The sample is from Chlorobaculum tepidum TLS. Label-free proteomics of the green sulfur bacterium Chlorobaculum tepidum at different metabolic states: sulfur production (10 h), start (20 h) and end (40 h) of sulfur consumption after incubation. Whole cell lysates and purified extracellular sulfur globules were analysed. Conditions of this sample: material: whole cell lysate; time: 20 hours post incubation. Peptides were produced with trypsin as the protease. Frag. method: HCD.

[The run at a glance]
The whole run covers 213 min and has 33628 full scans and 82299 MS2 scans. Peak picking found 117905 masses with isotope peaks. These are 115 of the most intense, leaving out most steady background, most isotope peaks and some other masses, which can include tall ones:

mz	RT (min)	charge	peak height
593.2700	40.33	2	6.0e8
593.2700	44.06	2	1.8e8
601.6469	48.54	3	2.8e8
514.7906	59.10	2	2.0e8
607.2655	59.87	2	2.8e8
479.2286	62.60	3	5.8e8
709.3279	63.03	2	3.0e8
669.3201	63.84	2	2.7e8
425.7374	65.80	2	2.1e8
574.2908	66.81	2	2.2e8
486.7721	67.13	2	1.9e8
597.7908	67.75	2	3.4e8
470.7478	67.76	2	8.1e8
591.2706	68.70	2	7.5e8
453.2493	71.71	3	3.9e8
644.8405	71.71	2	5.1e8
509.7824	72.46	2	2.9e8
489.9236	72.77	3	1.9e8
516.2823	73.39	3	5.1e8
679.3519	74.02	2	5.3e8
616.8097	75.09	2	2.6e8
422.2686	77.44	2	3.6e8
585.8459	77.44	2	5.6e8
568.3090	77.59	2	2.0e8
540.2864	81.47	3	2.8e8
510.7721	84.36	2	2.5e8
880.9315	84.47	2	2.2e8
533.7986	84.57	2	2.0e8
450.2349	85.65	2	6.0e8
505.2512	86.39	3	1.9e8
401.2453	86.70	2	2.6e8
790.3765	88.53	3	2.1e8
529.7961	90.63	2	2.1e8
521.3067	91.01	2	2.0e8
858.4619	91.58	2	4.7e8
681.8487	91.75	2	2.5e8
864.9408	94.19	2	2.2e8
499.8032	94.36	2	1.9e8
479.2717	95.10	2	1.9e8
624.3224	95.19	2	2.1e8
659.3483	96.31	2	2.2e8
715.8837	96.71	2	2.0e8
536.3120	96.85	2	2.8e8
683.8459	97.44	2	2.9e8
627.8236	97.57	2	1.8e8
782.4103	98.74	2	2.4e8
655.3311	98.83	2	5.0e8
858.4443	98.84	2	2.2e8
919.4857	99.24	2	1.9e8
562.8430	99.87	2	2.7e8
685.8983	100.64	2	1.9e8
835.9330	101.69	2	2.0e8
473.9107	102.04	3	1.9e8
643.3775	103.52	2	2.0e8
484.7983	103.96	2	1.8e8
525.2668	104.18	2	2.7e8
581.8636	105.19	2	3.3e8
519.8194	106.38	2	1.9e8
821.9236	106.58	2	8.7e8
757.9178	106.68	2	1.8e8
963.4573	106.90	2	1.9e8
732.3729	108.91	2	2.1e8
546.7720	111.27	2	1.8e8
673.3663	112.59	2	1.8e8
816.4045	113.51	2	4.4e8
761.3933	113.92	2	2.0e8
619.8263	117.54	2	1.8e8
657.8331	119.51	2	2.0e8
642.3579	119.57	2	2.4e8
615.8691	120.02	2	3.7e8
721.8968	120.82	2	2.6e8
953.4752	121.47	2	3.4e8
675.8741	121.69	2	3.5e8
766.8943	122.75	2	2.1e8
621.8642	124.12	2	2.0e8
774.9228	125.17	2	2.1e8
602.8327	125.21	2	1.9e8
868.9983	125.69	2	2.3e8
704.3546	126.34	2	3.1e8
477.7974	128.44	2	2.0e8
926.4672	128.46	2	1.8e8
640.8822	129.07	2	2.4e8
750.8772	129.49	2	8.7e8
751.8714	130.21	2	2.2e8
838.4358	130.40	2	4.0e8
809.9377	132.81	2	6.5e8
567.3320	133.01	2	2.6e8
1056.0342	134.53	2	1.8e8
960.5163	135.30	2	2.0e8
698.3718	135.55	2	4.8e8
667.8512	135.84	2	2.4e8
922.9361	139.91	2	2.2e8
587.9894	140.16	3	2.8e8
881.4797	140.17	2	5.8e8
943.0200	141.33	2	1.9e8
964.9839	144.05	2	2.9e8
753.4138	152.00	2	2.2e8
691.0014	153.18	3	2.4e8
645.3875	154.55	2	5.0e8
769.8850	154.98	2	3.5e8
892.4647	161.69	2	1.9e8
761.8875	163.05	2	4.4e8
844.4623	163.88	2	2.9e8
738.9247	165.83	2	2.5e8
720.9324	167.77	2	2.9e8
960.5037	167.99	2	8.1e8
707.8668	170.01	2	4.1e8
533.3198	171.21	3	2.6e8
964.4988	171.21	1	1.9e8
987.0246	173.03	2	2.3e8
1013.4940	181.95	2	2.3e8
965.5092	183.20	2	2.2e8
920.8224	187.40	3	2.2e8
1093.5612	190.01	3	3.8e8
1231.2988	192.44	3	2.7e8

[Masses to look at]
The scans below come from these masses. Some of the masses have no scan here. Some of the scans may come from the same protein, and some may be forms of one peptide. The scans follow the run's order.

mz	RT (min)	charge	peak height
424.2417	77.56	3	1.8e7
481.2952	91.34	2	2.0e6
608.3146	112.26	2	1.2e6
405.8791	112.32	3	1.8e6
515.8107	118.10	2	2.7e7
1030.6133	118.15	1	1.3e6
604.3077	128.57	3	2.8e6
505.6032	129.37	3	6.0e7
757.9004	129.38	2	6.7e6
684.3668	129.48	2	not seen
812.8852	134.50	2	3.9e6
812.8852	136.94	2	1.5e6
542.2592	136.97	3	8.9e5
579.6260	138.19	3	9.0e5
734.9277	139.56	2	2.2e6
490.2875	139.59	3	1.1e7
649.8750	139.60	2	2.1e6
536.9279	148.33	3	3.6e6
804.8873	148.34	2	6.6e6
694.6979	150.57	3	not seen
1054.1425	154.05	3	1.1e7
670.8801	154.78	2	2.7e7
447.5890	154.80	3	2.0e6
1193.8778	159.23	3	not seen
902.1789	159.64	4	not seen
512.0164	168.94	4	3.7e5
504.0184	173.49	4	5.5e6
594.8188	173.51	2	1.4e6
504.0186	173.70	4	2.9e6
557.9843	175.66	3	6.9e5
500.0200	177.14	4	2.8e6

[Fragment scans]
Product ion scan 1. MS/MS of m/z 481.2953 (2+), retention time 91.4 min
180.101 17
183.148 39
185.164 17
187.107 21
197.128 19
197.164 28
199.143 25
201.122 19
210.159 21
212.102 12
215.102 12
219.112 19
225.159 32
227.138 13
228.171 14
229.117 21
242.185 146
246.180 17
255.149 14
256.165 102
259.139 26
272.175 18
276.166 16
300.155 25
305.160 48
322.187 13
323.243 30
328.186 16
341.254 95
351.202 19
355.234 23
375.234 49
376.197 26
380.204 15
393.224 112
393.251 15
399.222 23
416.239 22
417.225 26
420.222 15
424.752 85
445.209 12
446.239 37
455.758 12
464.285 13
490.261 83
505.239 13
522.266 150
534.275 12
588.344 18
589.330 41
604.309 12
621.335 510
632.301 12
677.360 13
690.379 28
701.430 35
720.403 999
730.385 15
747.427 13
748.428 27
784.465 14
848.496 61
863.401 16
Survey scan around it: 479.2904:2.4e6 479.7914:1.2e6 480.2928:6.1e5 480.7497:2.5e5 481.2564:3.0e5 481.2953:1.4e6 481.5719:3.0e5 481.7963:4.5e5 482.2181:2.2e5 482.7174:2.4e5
Fragment assignments: VV internal (199.14), VE-CO internal (201.12), AF internal (219.11), b2-NH3 (225.16), KV internal (228.17), VE internal (229.12), b2 (242.19), VEA internal (300.16), y2-NH3 (305.16), y2 (322.19), b3-H2O (323.24), VVE internal (328.19), b3 (341.25), y3-NH3 (376.20), y3 (393.22), VVEA internal (399.22), y7-NH3++ (416.24), y7++ (424.75), y4-NH3 (505.24), y4 (522.27), y5-NH3 (604.31), y5 (621.34), y6 (720.40), y7 (848.50)
Call: LKVVEAFR - 99%
From: DNA-directed RNA polymerase subunit beta' (rpoC, Q8KG14)

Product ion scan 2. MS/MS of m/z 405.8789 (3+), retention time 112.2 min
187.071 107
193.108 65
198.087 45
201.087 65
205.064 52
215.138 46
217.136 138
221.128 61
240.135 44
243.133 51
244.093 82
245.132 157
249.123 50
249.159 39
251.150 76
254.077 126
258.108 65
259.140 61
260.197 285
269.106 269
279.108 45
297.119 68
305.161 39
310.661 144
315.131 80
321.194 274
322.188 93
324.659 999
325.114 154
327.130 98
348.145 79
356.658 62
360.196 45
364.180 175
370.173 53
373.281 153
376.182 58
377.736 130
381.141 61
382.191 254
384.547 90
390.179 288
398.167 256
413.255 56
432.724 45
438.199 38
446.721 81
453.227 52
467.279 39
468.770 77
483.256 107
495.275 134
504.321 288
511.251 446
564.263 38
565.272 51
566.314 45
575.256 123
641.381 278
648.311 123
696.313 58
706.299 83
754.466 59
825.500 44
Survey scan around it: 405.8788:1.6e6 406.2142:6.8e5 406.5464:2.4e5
Fragment assignments: b3-CH4SO (198.09), b2 (205.06), GGE internal (244.09), GEA internal (258.11), y2 (260.20), GGEA internal (315.13), y5++ (321.19), AIH internal (322.19), b4-CH4SO (327.13), b7++ (356.66), y3 (373.28), y6++ (377.74), IHM internal (382.19), precursor-CH4SO+++ (384.55), b5-CH4SO (398.17), y7++ (413.26), AIHM internal (453.23), y8-H2O++ (468.77), IHML internal (495.28), y4 (504.32), b6-CH4SO (511.25), y5 (641.38), b7-CH4SO (648.31), y6 (754.47), y7 (825.50)
Call: M(ox)GGEAIHMLLK - 99%
From: DNA-directed RNA polymerase subunit beta' (rpoC, Q8KG14)

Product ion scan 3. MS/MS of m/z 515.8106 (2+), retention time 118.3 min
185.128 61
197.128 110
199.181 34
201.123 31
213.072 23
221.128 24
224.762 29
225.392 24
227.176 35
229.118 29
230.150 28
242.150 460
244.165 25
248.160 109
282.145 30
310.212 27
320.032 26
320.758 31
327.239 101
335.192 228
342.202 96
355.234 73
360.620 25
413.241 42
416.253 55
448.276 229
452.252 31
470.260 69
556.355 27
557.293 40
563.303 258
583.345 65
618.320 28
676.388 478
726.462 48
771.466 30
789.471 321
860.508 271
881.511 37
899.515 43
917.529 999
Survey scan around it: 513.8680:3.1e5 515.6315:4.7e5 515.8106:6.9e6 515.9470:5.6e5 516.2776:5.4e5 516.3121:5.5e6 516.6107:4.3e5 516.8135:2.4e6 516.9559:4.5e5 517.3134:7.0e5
Fragment assignments: AL internal (185.13), LL-CO internal (199.18), LS internal (201.12), LL internal (227.18), LD internal (229.12), y2-H2O (230.15), b3 (242.15), y2 (248.16), a4 (327.24), y3 (335.19), LLD internal (342.20), b4 (355.23), ALLD internal (413.24), y4 (448.28), y5 (563.30), b6 (583.35), y6 (676.39), y7-H2O (771.47), y7 (789.47), y8 (860.51), y9-H2O (899.52), y9 (917.53)
Call: IGALLDLSTK - 99%
From: DNA-directed RNA polymerase subunit beta' (rpoC, Q8KG14)

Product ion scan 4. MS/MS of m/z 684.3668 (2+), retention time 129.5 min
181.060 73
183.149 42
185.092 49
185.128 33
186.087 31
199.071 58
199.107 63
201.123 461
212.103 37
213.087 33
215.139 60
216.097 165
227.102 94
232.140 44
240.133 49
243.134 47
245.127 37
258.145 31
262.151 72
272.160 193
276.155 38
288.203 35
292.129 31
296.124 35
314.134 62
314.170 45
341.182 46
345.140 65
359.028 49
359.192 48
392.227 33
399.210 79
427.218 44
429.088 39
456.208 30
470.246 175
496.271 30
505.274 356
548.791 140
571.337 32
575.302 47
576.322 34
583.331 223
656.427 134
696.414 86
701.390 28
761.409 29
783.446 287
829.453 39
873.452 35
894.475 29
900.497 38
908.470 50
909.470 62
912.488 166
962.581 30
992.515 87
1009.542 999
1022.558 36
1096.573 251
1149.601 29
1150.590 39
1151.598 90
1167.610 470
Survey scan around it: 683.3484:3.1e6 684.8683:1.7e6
Fragment assignments: SP internal (185.09), IA internal (185.13), PE-CO internal (199.11), b2 (201.12), PE internal (227.10), y2-NH3 (245.13), y2 (262.15), b3 (272.16), SPE-H2O internal (296.12), SPE internal (314.13), b4-H2O (341.18), b4 (359.19), y7++ (392.23), y3 (399.21), PESI internal (427.22), y4 (470.25), y9-H2O++ (496.27), y9++ (505.27), y10++ (548.79), y11-H2O++ (575.30), y5 (583.33), y6 (696.41), y7 (783.45), y8-H2O (894.48), y8 (912.49), y9-NH3 (992.52), y9 (1009.54), y10 (1096.57), y11-H2O (1149.60), y11-NH3 (1150.59), y11 (1167.61)
Call: SIASPESILAHSR - 99%
From: DNA-directed RNA polymerase subunit beta' (rpoC, Q8KG14)

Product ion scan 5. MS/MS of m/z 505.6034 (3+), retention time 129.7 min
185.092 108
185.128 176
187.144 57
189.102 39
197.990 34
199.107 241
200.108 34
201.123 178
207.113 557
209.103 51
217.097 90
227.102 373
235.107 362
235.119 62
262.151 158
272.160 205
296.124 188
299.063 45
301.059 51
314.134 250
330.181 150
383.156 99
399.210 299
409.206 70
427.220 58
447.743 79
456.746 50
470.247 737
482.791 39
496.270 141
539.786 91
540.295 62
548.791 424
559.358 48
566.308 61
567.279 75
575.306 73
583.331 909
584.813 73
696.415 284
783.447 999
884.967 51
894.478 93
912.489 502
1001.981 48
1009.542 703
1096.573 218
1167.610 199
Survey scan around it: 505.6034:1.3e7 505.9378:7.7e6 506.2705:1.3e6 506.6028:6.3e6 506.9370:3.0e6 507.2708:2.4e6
Against scan 4, the neutral mass is about 147.07 Da heavier. Recurring here: scan 4's y5, y6, y7, y8, y9, y10, y10++ and y11.
Fragment assignments: SP internal (185.09), IA internal (185.13), PE-CO internal (199.11), y3++ (200.11), SI internal (201.12), a2 (207.11), AH internal (209.10), b2-H2O (217.10), PE internal (227.10), b2 (235.11), y2 (262.15), SIA internal (272.16), SPE-H2O internal (296.12), SPE internal (314.13), b3-H2O (330.18), y3 (399.21), PESI internal (427.22), y8-H2O++ (447.74), y8++ (456.75), y4 (470.25), y9-H2O++ (496.27), y10-H2O++ (539.79), y10++ (548.79), y5-NH3 (566.31), y11-H2O++ (575.31), y5 (583.33), y6 (696.42), y7 (783.45), y8-H2O (894.48), y8 (912.49), y9 (1009.54), y10 (1096.57), y11 (1167.61)
Call: FSIASPESILAHSR - 99%
From: DNA-directed RNA polymerase subunit beta' (rpoC, Q8KG14)

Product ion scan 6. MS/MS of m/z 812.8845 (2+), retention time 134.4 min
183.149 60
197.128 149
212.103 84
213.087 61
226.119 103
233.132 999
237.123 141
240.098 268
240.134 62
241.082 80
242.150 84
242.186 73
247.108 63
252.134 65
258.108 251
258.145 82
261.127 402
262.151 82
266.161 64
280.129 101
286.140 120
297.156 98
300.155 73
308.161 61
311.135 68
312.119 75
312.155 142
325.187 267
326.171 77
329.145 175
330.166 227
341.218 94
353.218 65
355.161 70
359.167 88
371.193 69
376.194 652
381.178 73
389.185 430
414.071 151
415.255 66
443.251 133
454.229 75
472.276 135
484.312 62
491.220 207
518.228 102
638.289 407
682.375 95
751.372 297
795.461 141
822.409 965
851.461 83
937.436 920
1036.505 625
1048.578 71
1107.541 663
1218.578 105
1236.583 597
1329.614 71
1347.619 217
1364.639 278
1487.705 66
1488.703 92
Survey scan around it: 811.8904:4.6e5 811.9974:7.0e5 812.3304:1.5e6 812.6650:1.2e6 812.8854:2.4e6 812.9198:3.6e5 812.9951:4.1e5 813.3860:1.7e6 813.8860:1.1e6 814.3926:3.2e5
Fragment assignments: b2-CH4SO (197.13), a2 (233.13), QE-H2O internal (240.10), LQ internal (242.15), QE internal (258.11), b2 (261.13), y2 (262.15), AVD internal (286.14), EAV internal (300.16), QEA-H2O internal (311.14), b3-CH4SO (325.19), QEA internal (329.15), y3-NH3 (359.17), LQE internal (371.19), y3 (376.19), b3 (389.19), b4-CH4SO (454.23), y4 (491.22), b4 (518.23), y5 (638.29), y6 (751.37), y7 (822.41), y8 (937.44), y9 (1036.51), y10 (1107.54), y11-H2O (1218.58), y11 (1236.58), y12-NH3 (1347.62), y12 (1364.64)
Call: M(ox)LQEAVDALFDNSR - 99%
From: DNA-directed RNA polymerase subunit beta' (rpoC, Q8KG14)

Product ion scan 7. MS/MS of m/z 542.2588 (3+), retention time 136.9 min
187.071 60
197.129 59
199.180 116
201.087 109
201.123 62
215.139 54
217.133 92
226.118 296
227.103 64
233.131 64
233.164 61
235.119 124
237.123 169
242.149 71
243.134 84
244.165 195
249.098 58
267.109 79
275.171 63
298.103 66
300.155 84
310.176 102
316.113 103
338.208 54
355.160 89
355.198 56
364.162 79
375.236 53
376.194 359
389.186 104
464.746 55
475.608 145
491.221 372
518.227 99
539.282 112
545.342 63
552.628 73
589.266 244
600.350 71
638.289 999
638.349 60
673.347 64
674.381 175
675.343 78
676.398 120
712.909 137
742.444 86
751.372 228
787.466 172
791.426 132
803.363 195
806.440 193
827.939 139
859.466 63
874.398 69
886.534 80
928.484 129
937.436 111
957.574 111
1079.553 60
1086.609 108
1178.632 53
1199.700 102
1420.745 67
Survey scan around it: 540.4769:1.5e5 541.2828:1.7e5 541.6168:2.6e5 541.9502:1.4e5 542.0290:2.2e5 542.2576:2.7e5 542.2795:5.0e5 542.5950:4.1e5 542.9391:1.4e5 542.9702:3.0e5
Same neutral mass as scan 6, in a different charge state, but 2 min later. The peaks in common include scan 6's b3, b4, y3, y4, y5, y6 and y8.
Fragment assignments: b2-CH4SO (197.13), a2 (233.13), EAV internal (300.16), y3 (376.19), b3 (389.19), y4 (491.22), b4 (518.23), b5 (589.27), y5 (638.29), y6 (751.37), b7 (803.36), b8 (874.40), y8 (937.44)
Call: M(ox)LQEAVDALFDNSR - 99%
From: DNA-directed RNA polymerase subunit beta' (rpoC, Q8KG14)
Probably mixed in: AEPQLEAVIEEIKR [z=3] - b2 (201.09), b5 (539.28), y4 (545.34), y5 (674.38), y6 (787.47), y7 (886.53), y8 (957.57), y9 (1086.61), y10 (1199.70)

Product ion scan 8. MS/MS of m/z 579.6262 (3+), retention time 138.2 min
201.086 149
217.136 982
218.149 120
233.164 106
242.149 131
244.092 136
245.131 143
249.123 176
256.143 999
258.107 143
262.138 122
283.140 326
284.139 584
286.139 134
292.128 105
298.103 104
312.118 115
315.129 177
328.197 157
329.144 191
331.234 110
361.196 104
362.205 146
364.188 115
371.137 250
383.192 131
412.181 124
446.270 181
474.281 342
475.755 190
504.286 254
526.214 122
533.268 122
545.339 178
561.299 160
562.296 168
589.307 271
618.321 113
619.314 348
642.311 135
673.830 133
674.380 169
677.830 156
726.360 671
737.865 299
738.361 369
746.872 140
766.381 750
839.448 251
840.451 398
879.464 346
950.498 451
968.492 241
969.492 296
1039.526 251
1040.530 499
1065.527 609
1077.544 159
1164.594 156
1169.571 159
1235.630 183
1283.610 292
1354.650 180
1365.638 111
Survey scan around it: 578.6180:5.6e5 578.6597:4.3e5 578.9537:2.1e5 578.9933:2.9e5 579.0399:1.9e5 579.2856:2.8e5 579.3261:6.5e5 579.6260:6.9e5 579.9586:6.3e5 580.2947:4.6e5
Fragment assignments: a2 (217.14), b2 (245.13), AVD internal (286.14), QEA internal (329.14), y8++ (475.76), y4 (504.29), y9++ (533.27), y11++ (618.32), y5 (619.31), y12-H2O++ (673.83), y13-H2O++ (737.87), y13-NH3++ (738.36), y13++ (746.87), y6 (766.38), y7 (879.46), y8 (950.50), y9 (1065.53), y10 (1164.59), y11 (1235.63)
Call: MLQEAVDALFDNSRK - 99%
From: DNA-directed RNA polymerase subunit beta' (rpoC, Q8KG14)

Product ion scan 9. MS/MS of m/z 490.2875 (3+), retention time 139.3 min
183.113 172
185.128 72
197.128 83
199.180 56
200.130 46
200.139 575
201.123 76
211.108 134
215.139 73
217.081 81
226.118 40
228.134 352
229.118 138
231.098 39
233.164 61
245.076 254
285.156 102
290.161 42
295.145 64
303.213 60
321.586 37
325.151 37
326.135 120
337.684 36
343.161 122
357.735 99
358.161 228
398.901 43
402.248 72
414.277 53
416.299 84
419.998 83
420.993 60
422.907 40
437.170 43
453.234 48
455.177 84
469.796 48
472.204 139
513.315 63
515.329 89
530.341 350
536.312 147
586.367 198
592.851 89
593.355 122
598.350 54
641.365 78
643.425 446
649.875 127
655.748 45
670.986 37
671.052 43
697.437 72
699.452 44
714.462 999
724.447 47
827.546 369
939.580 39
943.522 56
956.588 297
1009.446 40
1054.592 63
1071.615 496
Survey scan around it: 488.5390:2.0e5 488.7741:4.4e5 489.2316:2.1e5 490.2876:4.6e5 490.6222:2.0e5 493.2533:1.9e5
Fragment assignments: IA internal (185.13), y3-NH3++ (200.14), LD-CO internal (201.12), DE-CO internal (217.08), LN internal (228.13), LD internal (229.12), DE internal (245.08), b3 (285.16), y2 (303.21), NLD internal (343.16), y6++ (357.74), LDE internal (358.16), y7++ (414.28), y3 (416.30), y8-H2O++ (469.80), NLDE internal (472.20), y4-NH3 (513.32), y4 (530.34), y9++ (536.31), y10++ (592.85), y10++ isotope (593.36), y11-NH3++ (641.37), y5 (643.43), y11++ (649.88), y6-NH3 (697.44), y6 (714.46), y7 (827.55), y8 (956.59), y9-NH3 (1054.59), y9 (1071.62)
Call: GLNLDEIALNLRK - 99%
From: DNA-directed RNA polymerase subunit beta' (rpoC, Q8KG14)

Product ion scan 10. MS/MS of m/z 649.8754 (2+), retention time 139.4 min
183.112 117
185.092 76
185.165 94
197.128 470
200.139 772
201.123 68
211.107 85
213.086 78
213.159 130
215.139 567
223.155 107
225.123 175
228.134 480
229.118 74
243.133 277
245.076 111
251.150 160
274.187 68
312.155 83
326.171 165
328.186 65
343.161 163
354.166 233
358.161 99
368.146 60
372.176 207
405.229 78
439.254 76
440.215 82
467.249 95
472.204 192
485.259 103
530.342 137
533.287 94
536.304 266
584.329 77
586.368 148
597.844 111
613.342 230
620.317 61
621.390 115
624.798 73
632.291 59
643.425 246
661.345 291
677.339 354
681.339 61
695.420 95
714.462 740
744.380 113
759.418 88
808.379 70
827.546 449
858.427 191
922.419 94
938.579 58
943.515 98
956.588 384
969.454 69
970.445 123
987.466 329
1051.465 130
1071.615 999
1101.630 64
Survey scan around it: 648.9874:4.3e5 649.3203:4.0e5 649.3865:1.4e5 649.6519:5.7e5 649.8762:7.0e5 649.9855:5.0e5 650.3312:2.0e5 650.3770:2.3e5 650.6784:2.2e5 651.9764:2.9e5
Compared with scan 9, this peptide measures about 170.10 Da lighter. The two peak together, so the shorter may have broken off the longer in the ion source. Shared peaks include scan 9's y4, y5, y6, y7, y8 and y9.
Fragment assignments: a2 (200.14), LD-CO internal (201.12), b2-NH3 (211.11), EI-CO internal (215.14), EI-H2O internal (225.12), b2 (228.13), LD internal (229.12), EI internal (243.13), DE internal (245.08), b3 (343.16), LDE internal (358.16), b4 (472.20), y4 (530.34), y5 (643.43), y6 (714.46), y7 (827.55), y8-H2O (938.58), y8 (956.59), y9 (1071.62)
Call: NLDEIALNLRK - 99%
From: DNA-directed RNA polymerase subunit beta' (rpoC, Q8KG14)

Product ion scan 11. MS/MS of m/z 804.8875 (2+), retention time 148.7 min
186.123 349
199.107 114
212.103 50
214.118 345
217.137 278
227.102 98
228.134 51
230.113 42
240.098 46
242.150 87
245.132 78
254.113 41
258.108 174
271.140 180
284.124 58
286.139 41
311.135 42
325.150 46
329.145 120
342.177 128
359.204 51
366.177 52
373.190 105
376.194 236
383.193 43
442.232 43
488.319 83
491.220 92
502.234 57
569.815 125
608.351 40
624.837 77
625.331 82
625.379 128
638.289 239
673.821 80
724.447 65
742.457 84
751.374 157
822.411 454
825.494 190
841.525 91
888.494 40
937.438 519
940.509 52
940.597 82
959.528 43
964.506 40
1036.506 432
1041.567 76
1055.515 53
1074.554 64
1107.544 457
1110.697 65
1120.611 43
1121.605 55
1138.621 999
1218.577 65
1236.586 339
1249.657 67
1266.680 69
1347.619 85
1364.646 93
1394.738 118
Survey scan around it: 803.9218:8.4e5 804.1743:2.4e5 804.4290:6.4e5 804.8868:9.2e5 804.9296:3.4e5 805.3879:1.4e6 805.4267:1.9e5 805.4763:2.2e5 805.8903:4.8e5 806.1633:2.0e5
Relative to scan 6, this peptide measures about 15.99 Da lighter. Recurring here: scan 6's y5, y6, y7, y8, y9, y10, y11 and y12. Moved by the same mass: scan 6's b2 to 245.13, b3 to 373.19, b4 to 502.23.
Fragment assignments: a2 (217.14), QE-CO internal (230.11), QE-H2O internal (240.10), LQ internal (242.15), b2 (245.13), QE internal (258.11), AVD internal (286.14), QEA-H2O internal (311.14), QEA internal (329.15), b3 (373.19), y3 (376.19), LQEA internal (442.23), y4 (491.22), b4 (502.23), y5 (638.29), y12-H2O++ (673.82), y6 (751.37), y7 (822.41), y8 (937.44), y9 (1036.51), y10 (1107.54), y11-H2O (1218.58), y11 (1236.59), b12 (1347.62), y12 (1364.65)
Call: MLQEAVDALFDNSR - 99%
From: DNA-directed RNA polymerase subunit beta' (rpoC, Q8KG14)

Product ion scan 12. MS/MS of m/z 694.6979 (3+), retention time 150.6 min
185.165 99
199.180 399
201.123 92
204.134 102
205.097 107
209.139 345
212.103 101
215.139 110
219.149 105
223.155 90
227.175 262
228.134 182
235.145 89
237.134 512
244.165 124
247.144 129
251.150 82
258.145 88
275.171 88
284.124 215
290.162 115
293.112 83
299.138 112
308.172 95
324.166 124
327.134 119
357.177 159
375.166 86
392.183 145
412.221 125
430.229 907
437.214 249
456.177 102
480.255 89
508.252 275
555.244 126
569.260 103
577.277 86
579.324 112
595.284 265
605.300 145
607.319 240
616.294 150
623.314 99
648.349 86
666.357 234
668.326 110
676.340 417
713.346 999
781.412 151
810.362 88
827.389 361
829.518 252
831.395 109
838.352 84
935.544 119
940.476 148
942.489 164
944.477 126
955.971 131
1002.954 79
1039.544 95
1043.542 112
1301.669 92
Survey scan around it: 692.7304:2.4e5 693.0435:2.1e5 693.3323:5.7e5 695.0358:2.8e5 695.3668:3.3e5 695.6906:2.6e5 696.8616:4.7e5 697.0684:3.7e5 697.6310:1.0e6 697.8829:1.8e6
Fragment assignments: a2 (199.18), b2 (227.18), y2-H2O (258.15), PGE internal (284.12), y7++ (357.18), YEV internal (392.18), y4-H2O (412.22), y4 (430.23), YYE internal (456.18), YYEV internal (555.24), IYYE internal (569.26), y6 (616.29), y7 (713.35), b6 (781.41), y8-NH3 (810.36), y8 (827.39), y9 (940.48), b7 (944.48), y10 (1039.54), b8 (1043.54), y12 (1301.67)
Call: IIYYEVYVVINPGEPGEK - 99%
From: DNA-directed RNA polymerase subunit beta' (rpoC, Q8KG14)

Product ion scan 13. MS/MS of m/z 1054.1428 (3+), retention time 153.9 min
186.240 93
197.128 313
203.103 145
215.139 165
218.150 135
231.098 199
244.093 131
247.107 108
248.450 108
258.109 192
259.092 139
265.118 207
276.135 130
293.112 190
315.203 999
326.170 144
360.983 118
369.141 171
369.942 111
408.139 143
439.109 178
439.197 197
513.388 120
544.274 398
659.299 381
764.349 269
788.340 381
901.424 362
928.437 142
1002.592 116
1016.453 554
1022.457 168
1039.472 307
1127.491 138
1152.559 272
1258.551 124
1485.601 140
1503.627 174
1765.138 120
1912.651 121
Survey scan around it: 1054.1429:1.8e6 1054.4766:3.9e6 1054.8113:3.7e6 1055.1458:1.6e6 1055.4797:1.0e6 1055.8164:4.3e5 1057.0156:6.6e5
Fragment assignments: b2-H2O (197.13), TE-CO internal (203.10), b2 (215.14), y2 (218.15), TE internal (231.10), QD internal (244.09), EQ internal (258.11), EE internal (259.09), EY-CO internal (265.12), FQ internal (276.14), EY internal (293.11), y3 (315.20), b3-H2O (326.17), YED internal (408.14), QYF internal (439.20), y5 (544.27), y6 (659.30), b6 (764.35), y7 (788.34), y8 (901.42), y9 (1016.45), b8-NH3 (1022.46), b8 (1039.47), y10-NH3 (1127.49), b9 (1152.56), y11 (1258.55), y13-NH3 (1485.60)
Call: LTEEQYFQIITEYEDNQDLEDNDPAK - 90%
From: DNA-directed RNA polymerase subunit beta' (rpoC, Q8KG14)

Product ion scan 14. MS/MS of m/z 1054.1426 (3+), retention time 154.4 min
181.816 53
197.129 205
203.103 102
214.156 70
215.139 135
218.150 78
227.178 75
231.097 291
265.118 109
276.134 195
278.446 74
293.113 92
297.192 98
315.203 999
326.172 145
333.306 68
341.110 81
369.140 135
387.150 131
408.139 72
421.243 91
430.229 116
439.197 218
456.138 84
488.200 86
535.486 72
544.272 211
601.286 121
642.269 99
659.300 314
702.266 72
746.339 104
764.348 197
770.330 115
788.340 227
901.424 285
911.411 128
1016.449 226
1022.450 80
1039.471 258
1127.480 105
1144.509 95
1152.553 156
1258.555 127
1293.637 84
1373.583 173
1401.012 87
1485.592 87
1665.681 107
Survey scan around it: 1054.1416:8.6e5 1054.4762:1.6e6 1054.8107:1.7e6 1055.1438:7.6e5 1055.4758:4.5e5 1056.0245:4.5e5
The same precursor as scan 13. The peaks in common include that scan's y2, y3, y5, y6, y7, y8, y9 and y11.
Fragment assignments: b2-H2O (197.13), TE-CO internal (203.10), b2 (215.14), y2 (218.15), TE internal (231.10), EY-CO internal (265.12), FQ internal (276.13), EY internal (293.11), y3-H2O (297.19), y3 (315.20), b3-H2O (326.17), EEQ-H2O internal (369.14), EEQ internal (387.15), YED internal (408.14), y4 (430.23), QYF internal (439.20), TEEQ internal (488.20), y5 (544.27), b5 (601.29), y6-NH3 (642.27), y6 (659.30), b6-H2O (746.34), b6 (764.35), y7-H2O (770.33), y7 (788.34), y8 (901.42), b7 (911.41), y9 (1016.45), b8-NH3 (1022.45), b8 (1039.47), y10-NH3 (1127.48), y10 (1144.51), b9 (1152.55), y11 (1258.56), y12 (1373.58), y13-NH3 (1485.59), y14 (1665.68)
Call: LTEEQYFQIITEYEDNQDLEDNDPAK - 99%
From: DNA-directed RNA polymerase subunit beta' (rpoC, Q8KG14)

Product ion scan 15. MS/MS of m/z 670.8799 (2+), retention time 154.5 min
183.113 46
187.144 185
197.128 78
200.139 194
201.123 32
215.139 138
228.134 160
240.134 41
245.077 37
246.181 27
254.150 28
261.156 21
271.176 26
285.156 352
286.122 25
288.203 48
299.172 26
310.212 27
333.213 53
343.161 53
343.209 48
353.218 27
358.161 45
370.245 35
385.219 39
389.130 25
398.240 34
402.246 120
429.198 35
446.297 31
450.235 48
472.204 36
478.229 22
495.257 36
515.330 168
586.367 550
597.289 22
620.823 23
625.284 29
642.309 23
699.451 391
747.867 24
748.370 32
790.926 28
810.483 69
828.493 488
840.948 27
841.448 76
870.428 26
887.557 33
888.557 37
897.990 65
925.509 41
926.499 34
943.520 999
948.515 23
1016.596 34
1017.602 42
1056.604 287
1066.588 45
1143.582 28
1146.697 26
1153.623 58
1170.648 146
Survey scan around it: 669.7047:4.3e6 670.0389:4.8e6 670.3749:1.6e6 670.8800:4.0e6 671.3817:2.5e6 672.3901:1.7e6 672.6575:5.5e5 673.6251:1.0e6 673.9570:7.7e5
Against scan 9, the neutral mass is about 128.10 Da lighter. The peaks in common include scan 9's b3. Shifted by that mass: that scan's y3 to 288.20 (y2 here), y4 to 402.25 (y3 here), y5 to 515.33 (y4 here), y6 to 586.37 (y5 here), y7 to 699.45 (y6 here).
Fragment assignments: LN-CO internal (200.14), LN internal (228.13), DE internal (245.08), y2-NH3 (271.18), b3 (285.16), y2 (288.20), ALN internal (299.17), NLD internal (343.16), LDE internal (358.16), a4 (370.25), y3-NH3 (385.22), b4 (398.24), y3 (402.25), DEIA internal (429.20), NLDE internal (472.20), b5-H2O (495.26), y4 (515.33), y5 (586.37), b6-NH3 (625.28), b6 (642.31), y6 (699.45), y7-H2O (810.48), y7 (828.49), y8-H2O (925.51), y8-NH3 (926.50), y8 (943.52), y9 (1056.60), y10-NH3 (1153.62), y10 (1170.65)
Call: GLNLDEIALNLR - 99%
From: DNA-directed RNA polymerase subunit beta' (rpoC, Q8KG14)
Probably mixed in: ITLTGDDFKEGLTAVISVK [z=3] - b2 (215.14), y2 (246.18), y3 (333.21), y4 (446.30), y9 (887.56), y10 (1016.60)

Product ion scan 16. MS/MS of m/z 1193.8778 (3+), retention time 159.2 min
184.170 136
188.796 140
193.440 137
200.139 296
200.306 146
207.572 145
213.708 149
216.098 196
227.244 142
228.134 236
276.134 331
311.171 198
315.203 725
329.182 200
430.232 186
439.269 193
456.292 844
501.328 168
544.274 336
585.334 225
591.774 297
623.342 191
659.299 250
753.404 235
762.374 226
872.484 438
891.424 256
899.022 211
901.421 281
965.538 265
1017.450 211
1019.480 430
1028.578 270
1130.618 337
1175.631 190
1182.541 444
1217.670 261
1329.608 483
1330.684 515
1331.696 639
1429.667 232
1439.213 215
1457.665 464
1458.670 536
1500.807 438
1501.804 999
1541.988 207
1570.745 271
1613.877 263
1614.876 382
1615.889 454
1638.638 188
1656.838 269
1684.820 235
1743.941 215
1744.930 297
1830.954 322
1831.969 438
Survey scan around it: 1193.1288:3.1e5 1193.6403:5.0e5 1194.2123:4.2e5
Fragment assignments: y2-H2O (200.14), y3 (315.20), y4 (430.23), y5 (544.27), b9++ (591.77), y6 (659.30), b6 (762.37), b7 (891.42), y8 (901.42), b8 (1019.48), b9 (1182.54), b10 (1329.61), a11 (1429.67), b11 (1457.67), b11 isotope (1458.67), b12 (1570.75)
Call: FDRLTEEQYFQIITEYEDNQDLEDNDPAK isolated at M+1 - 85%
From: DNA-directed RNA polymerase subunit beta' (rpoC, Q8KG14)

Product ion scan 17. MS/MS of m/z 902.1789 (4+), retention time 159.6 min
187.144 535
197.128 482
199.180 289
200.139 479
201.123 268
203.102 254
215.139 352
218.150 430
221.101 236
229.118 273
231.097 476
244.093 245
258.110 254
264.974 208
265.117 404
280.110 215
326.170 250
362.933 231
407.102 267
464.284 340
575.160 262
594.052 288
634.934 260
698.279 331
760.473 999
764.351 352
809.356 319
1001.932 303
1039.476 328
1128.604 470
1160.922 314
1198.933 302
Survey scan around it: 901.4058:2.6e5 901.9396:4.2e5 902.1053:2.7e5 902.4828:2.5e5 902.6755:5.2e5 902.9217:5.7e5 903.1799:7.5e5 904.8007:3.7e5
Relative to scan 13, the neutral mass is about 445.28 Da heavier. The peaks in common include that scan's b2, b6, b8 and y2. Moved by the same mass: that scan's y3 to 760.47 (y7 here).
Fragment assignments: a2 (187.14), b2-H2O (197.13), y2-H2O (200.14), y2-NH3 (201.12), b2 (215.14), y2 (218.15), b3-H2O (326.17), y4 (464.28), y7 (760.47), b6 (764.35), b8 (1039.48)
Call: LTEEQYFQIITEYEDNQDLEDNDPAKFVAK - 60%
From: DNA-directed RNA polymerase subunit beta' (rpoC, Q8KG14), if the peptide is right

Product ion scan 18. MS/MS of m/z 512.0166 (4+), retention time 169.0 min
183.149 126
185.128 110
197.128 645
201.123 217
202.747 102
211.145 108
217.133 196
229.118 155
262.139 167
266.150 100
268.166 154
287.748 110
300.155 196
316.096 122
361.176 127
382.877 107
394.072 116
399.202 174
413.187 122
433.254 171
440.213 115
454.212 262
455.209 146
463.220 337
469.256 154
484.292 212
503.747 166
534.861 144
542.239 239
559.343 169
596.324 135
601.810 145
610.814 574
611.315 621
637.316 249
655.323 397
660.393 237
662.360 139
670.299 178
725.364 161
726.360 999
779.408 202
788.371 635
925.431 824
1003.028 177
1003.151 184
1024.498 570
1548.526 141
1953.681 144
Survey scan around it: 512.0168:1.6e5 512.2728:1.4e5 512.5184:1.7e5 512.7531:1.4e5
Fragment assignments: LA internal (185.13), VP internal (197.13), IS internal (201.12), AVP internal (268.17), PVVH internal (433.25), y6-H2O++ (454.21), b4 (455.21), y6++ (463.22), y3 (469.26), y7-H2O++ (503.75), b5 (542.24), y9-H2O++ (601.81), y9++ (610.81), y9++ isotope (611.32), b6-H2O (637.32), b6 (655.32), b7-CH4SO (662.36), y4-NH3 (670.30), b7 (726.36), y5 (788.37), y6 (925.43), y7 (1024.50)
Call: M(ox)GHISLAVPVVHTW(diox)FFR - 85%
From: DNA-directed RNA polymerase subunit beta' (rpoC, Q8KG14)

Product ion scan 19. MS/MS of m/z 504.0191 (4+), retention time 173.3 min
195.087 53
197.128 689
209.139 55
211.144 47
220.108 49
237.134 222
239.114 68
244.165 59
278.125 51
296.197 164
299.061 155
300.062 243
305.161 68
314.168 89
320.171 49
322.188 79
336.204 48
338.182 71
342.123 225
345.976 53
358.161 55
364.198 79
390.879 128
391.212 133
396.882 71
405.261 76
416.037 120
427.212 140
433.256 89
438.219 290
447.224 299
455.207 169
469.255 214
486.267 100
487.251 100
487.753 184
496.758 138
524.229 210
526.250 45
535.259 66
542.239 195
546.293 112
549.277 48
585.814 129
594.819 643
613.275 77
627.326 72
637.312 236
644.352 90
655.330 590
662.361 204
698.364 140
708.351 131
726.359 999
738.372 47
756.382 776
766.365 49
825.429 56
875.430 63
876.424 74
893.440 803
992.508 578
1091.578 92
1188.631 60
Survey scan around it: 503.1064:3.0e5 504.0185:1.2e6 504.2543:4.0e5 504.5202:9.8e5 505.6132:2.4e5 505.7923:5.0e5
Compared with scan 18, the neutral mass is about 31.99 Da lighter. The peaks in common include scan 18's b4, b5, b6, b7 and y3. Shifted by that mass, divided by the ion's charge: that scan's y5 to 756.38, y6 to 893.44, y6++ to 447.22, y7 to 992.51, y9++ to 594.82.
Fragment assignments: GH internal (195.09), VP internal (197.13), VH-CO internal (209.14), VH internal (237.13), HT internal (239.11), b3-CH4SO (278.13), VPV internal (296.20), y2-NH3 (305.16), HIS-H2O internal (320.17), y2 (322.19), VVH internal (336.20), HIS internal (338.18), b3 (342.12), b4-CH4SO (391.21), y9+++ (396.88), a4 (427.21), PVVH internal (433.26), y6-H2O++ (438.22), y6++ (447.22), b4 (455.21), y3 (469.26), y7-H2O++ (487.75), y7++ (496.76), b5-H2O (524.23), b5 (542.24), y8++ (546.29), y9-H2O++ (585.81), y9++ (594.82), a6 (627.33), b6-H2O (637.31), y10++ (644.35), b6 (655.33), b7-CH4SO (662.36), a7 (698.36), b7-H2O (708.35), b7 (726.36), y5-H2O (738.37), y5 (756.38), b8 (825.43), y6-H2O (875.43), y6 (893.44), y7 (992.51), y8 (1091.58), y9 (1188.63)
Call: M(ox)GHISLAVPVVHTWFFR - 99%
From: DNA-directed RNA polymerase subunit beta' (rpoC, Q8KG14)

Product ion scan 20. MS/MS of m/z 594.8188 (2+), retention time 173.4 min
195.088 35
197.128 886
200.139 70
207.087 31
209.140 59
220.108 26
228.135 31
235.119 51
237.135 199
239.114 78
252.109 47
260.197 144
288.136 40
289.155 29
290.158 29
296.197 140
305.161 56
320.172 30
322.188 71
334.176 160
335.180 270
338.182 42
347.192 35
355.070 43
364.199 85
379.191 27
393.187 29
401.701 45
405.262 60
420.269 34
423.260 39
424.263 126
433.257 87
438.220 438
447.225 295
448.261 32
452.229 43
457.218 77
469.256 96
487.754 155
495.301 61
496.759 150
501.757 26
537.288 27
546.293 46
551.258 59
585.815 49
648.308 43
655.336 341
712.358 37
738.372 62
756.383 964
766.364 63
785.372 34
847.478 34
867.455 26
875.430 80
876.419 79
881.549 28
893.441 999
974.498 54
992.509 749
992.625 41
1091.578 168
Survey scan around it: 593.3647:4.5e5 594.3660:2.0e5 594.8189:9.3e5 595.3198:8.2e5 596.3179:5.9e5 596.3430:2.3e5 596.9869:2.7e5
Compared with scan 19, this peptide measures about 824.42 Da lighter. The two peak together, so the shorter may have broken off the longer in the ion source. Shared peaks include that scan's y3, y5, y6, y6++, y7, y7++, y8 and y8++.
Fragment assignments: b2 (197.13), VH-CO internal (209.14), VH internal (237.14), HT internal (239.11), TW internal (288.14), b3 (296.20), y2-NH3 (305.16), VHT-H2O internal (320.17), y2 (322.19), VHT internal (338.18), a4 (405.26), b4 (433.26), y6-H2O++ (438.22), y6++ (447.23), y3-NH3 (452.23), y3 (469.26), y7-H2O++ (487.75), y7++ (496.76), y8-H2O++ (537.29), y8++ (546.29), precursor-H2O++ (585.82), y4 (655.34), y5-H2O (738.37), y5 (756.38), b7 (867.46), y6-H2O (875.43), y6-NH3 (876.42), y6 (893.44), y7-H2O (974.50), y7 (992.51), y8 (1091.58)
Call: PVVHTWFFR - 99%
From: DNA-directed RNA polymerase subunit beta' (rpoC, Q8KG14)

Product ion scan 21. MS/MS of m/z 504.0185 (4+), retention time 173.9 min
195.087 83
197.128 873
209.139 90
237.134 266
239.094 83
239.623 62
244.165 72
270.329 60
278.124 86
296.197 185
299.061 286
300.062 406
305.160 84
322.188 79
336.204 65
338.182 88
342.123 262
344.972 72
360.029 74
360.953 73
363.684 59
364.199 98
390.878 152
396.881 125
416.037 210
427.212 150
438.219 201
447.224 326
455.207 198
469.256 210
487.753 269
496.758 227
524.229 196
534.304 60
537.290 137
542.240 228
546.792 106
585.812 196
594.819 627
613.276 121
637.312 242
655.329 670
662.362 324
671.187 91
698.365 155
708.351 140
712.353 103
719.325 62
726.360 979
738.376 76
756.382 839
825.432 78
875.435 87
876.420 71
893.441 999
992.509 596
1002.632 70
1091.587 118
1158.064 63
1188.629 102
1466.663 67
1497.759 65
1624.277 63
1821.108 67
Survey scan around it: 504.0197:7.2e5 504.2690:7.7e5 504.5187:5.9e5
The same precursor as scan 19. Shared peaks include that scan's y6, y6++, y7, y7++, y8, y9, y9++ and y9+++.
Fragment assignments: GH internal (195.09), VP internal (197.13), VH-CO internal (209.14), VH internal (237.13), b3-CH4SO (278.12), VPV internal (296.20), y2-NH3 (305.16), y2 (322.19), VVH internal (336.20), HIS internal (338.18), b3 (342.12), b7++ (363.68), y9+++ (396.88), a4 (427.21), y6-H2O++ (438.22), y6++ (447.22), b4 (455.21), y3 (469.26), y7-H2O++ (487.75), y7++ (496.76), b5-H2O (524.23), PVVHT internal (534.30), y8-H2O++ (537.29), b5 (542.24), y9-H2O++ (585.81), y9++ (594.82), b6-H2O (637.31), b6 (655.33), b7-CH4SO (662.36), a7 (698.37), b7-H2O (708.35), b7 (726.36), y5-H2O (738.38), y5 (756.38), b8 (825.43), y6-H2O (875.44), y6-NH3 (876.42), y6 (893.44), y7 (992.51), y8 (1091.59), y9 (1188.63)
Call: M(ox)GHISLAVPVVHTWFFR - 99%
From: DNA-directed RNA polymerase subunit beta' (rpoC, Q8KG14)

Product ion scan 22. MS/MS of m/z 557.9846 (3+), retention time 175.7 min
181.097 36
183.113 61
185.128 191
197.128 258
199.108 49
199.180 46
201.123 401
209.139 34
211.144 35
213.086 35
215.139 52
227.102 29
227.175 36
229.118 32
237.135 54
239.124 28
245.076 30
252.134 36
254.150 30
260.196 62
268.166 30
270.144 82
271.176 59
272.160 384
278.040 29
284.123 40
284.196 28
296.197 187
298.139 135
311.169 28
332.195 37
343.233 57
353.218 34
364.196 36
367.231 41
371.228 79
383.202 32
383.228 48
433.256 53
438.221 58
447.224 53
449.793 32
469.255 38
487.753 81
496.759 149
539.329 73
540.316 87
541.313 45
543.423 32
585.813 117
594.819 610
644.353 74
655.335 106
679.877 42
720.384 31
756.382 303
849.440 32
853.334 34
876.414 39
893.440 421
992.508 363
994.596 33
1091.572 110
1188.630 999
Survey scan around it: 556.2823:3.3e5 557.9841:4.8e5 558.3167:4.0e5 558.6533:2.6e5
Against scan 20, this peptide measures about 483.31 Da heavier. The peaks in common include that scan's y3, y4, y5, y6, y6++, y7, y7++ and y8.
Fragment assignments: b2-H2O (183.11), LA internal (185.13), VP internal (197.13), b2 (201.12), VH-CO internal (209.14), VH internal (237.14), SLA-H2O internal (254.15), AVP internal (268.17), SLA internal (272.16), LAV internal (284.20), b3-H2O (296.20), b4-H2O (367.23), SLAV internal (371.23), PVVH internal (433.26), y6-H2O++ (438.22), y6++ (447.22), y3 (469.26), y7-H2O++ (487.75), y7++ (496.76), y9-H2O++ (585.81), y9++ (594.82), y10++ (644.35), y4 (655.34), y11++ (679.88), PVVHTW internal (720.38), y5 (756.38), y6-NH3 (876.41), y6 (893.44), y7 (992.51), y8 (1091.57), y9 (1188.63)
Call: ISLAVPVVHTWFFR - 99%
From: DNA-directed RNA polymerase subunit beta' (rpoC, Q8KG14)

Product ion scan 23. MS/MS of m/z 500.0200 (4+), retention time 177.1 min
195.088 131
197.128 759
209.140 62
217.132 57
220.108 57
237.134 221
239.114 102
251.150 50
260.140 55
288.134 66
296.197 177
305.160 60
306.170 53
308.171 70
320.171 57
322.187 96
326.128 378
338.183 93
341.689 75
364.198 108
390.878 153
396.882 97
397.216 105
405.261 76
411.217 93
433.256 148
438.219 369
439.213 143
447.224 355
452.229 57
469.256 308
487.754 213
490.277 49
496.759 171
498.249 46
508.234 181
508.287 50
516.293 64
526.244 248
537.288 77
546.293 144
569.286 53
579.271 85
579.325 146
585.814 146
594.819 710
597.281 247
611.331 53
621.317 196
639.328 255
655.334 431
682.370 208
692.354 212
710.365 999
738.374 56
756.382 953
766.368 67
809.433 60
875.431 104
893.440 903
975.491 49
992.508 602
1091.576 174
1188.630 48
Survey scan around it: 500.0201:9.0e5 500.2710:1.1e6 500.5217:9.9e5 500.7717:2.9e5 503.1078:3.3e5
Relative to scan 21, the neutral mass is about 15.99 Da lighter. Shared peaks include that scan's y6, y6++, y7, y7++, y8, y9, y9++ and y9+++. Shifted by that mass: scan 21's b3 to 326.13, b4 to 439.21, b5 to 526.24, b6 to 639.33, b7 to 710.37.
Fragment assignments: GH internal (195.09), VP internal (197.13), VH-CO internal (209.14), b4++ (220.11), VH internal (237.13), HT internal (239.11), HI internal (251.15), TW-CO internal (260.14), TW internal (288.13), VPV internal (296.20), y2-NH3 (305.16), GHI internal (308.17), b6++ (320.17), y2 (322.19), b3 (326.13), HIS internal (338.18), y9+++ (396.88), y9+++ isotope (397.22), a4 (411.22), PVVH internal (433.26), y6-H2O++ (438.22), b4 (439.21), y6++ (447.22), y3-NH3 (452.23), y3 (469.26), y7-H2O++ (487.75), y7++ (496.76), a5 (498.25), b5-H2O (508.23), b5 (526.24), y8-H2O++ (537.29), y8++ (546.29), y9-H2O++ (585.81), y9++ (594.82), a6 (611.33), b6-H2O (621.32), b6 (639.33), y4 (655.33), a7 (682.37), b7-H2O (692.35), b7 (710.37), y5-H2O (738.37), y5 (756.38), b8 (809.43), y6-H2O (875.43), y6 (893.44), y7-NH3 (975.49), y7 (992.51), y8 (1091.58), y9 (1188.63)
Call: MGHISLAVPVVHTWFFR - 99%
From: DNA-directed RNA polymerase subunit beta' (rpoC, Q8KG14)

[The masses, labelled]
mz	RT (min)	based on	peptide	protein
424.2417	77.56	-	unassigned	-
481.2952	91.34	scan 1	LKVVEAFR	rpoC
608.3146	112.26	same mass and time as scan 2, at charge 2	M(ox)GGEAIHMLLK	rpoC
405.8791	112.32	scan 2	M(ox)GGEAIHMLLK	rpoC
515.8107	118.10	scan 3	IGALLDLSTK	rpoC
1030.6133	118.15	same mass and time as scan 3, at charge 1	IGALLDLSTK	rpoC
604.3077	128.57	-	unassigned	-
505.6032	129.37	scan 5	FSIASPESILAHSR	rpoC
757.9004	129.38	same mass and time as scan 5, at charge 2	FSIASPESILAHSR	rpoC
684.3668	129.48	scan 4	SIASPESILAHSR	rpoC
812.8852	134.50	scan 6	M(ox)LQEAVDALFDNSR	rpoC
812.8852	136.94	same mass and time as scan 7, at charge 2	M(ox)LQEAVDALFDNSR	rpoC
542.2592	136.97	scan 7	M(ox)LQEAVDALFDNSR	rpoC
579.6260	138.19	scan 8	MLQEAVDALFDNSRK	rpoC
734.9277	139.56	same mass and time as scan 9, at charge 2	GLNLDEIALNLRK	rpoC
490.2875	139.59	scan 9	GLNLDEIALNLRK	rpoC
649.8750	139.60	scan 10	NLDEIALNLRK	rpoC
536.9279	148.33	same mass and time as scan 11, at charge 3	MLQEAVDALFDNSR	rpoC
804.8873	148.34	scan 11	MLQEAVDALFDNSR	rpoC
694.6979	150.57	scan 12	IIYYEVYVVINPGEPGEK	rpoC
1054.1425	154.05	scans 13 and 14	LTEEQYFQIITEYEDNQDLEDNDPAK	rpoC
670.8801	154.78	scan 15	GLNLDEIALNLR	rpoC
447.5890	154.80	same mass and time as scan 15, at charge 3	GLNLDEIALNLR	rpoC
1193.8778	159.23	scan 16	FDRLTEEQYFQIITEYEDNQDLEDNDPAK isolated at M+1	rpoC
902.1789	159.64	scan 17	LTEEQYFQIITEYEDNQDLEDNDPAKFVAK (uncertain)	rpoC, if the peptide is right
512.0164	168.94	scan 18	M(ox)GHISLAVPVVHTW(diox)FFR	rpoC
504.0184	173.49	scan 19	M(ox)GHISLAVPVVHTWFFR	rpoC
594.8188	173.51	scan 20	PVVHTWFFR	rpoC
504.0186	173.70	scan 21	M(ox)GHISLAVPVVHTWFFR	rpoC
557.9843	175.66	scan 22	ISLAVPVVHTWFFR	rpoC
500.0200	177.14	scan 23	MGHISLAVPVVHTWFFR	rpoC

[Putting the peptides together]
- Scans 1, 2, 3, 4, 5, 6, 7, 8, 9, 10, 11, 12, 13, 14, 15, 16, 18, 19, 20, 21, 22 and 23: 16 peptides of DNA-directed RNA polymerase subunit beta' (rpoC, Q8KG14). These scans cover residues 19-32, 99-115, 121-130, 135-152, 158-186, 191-214, 232-239 and 336-350 of its 1490 residues. Scan 17 may belong here too.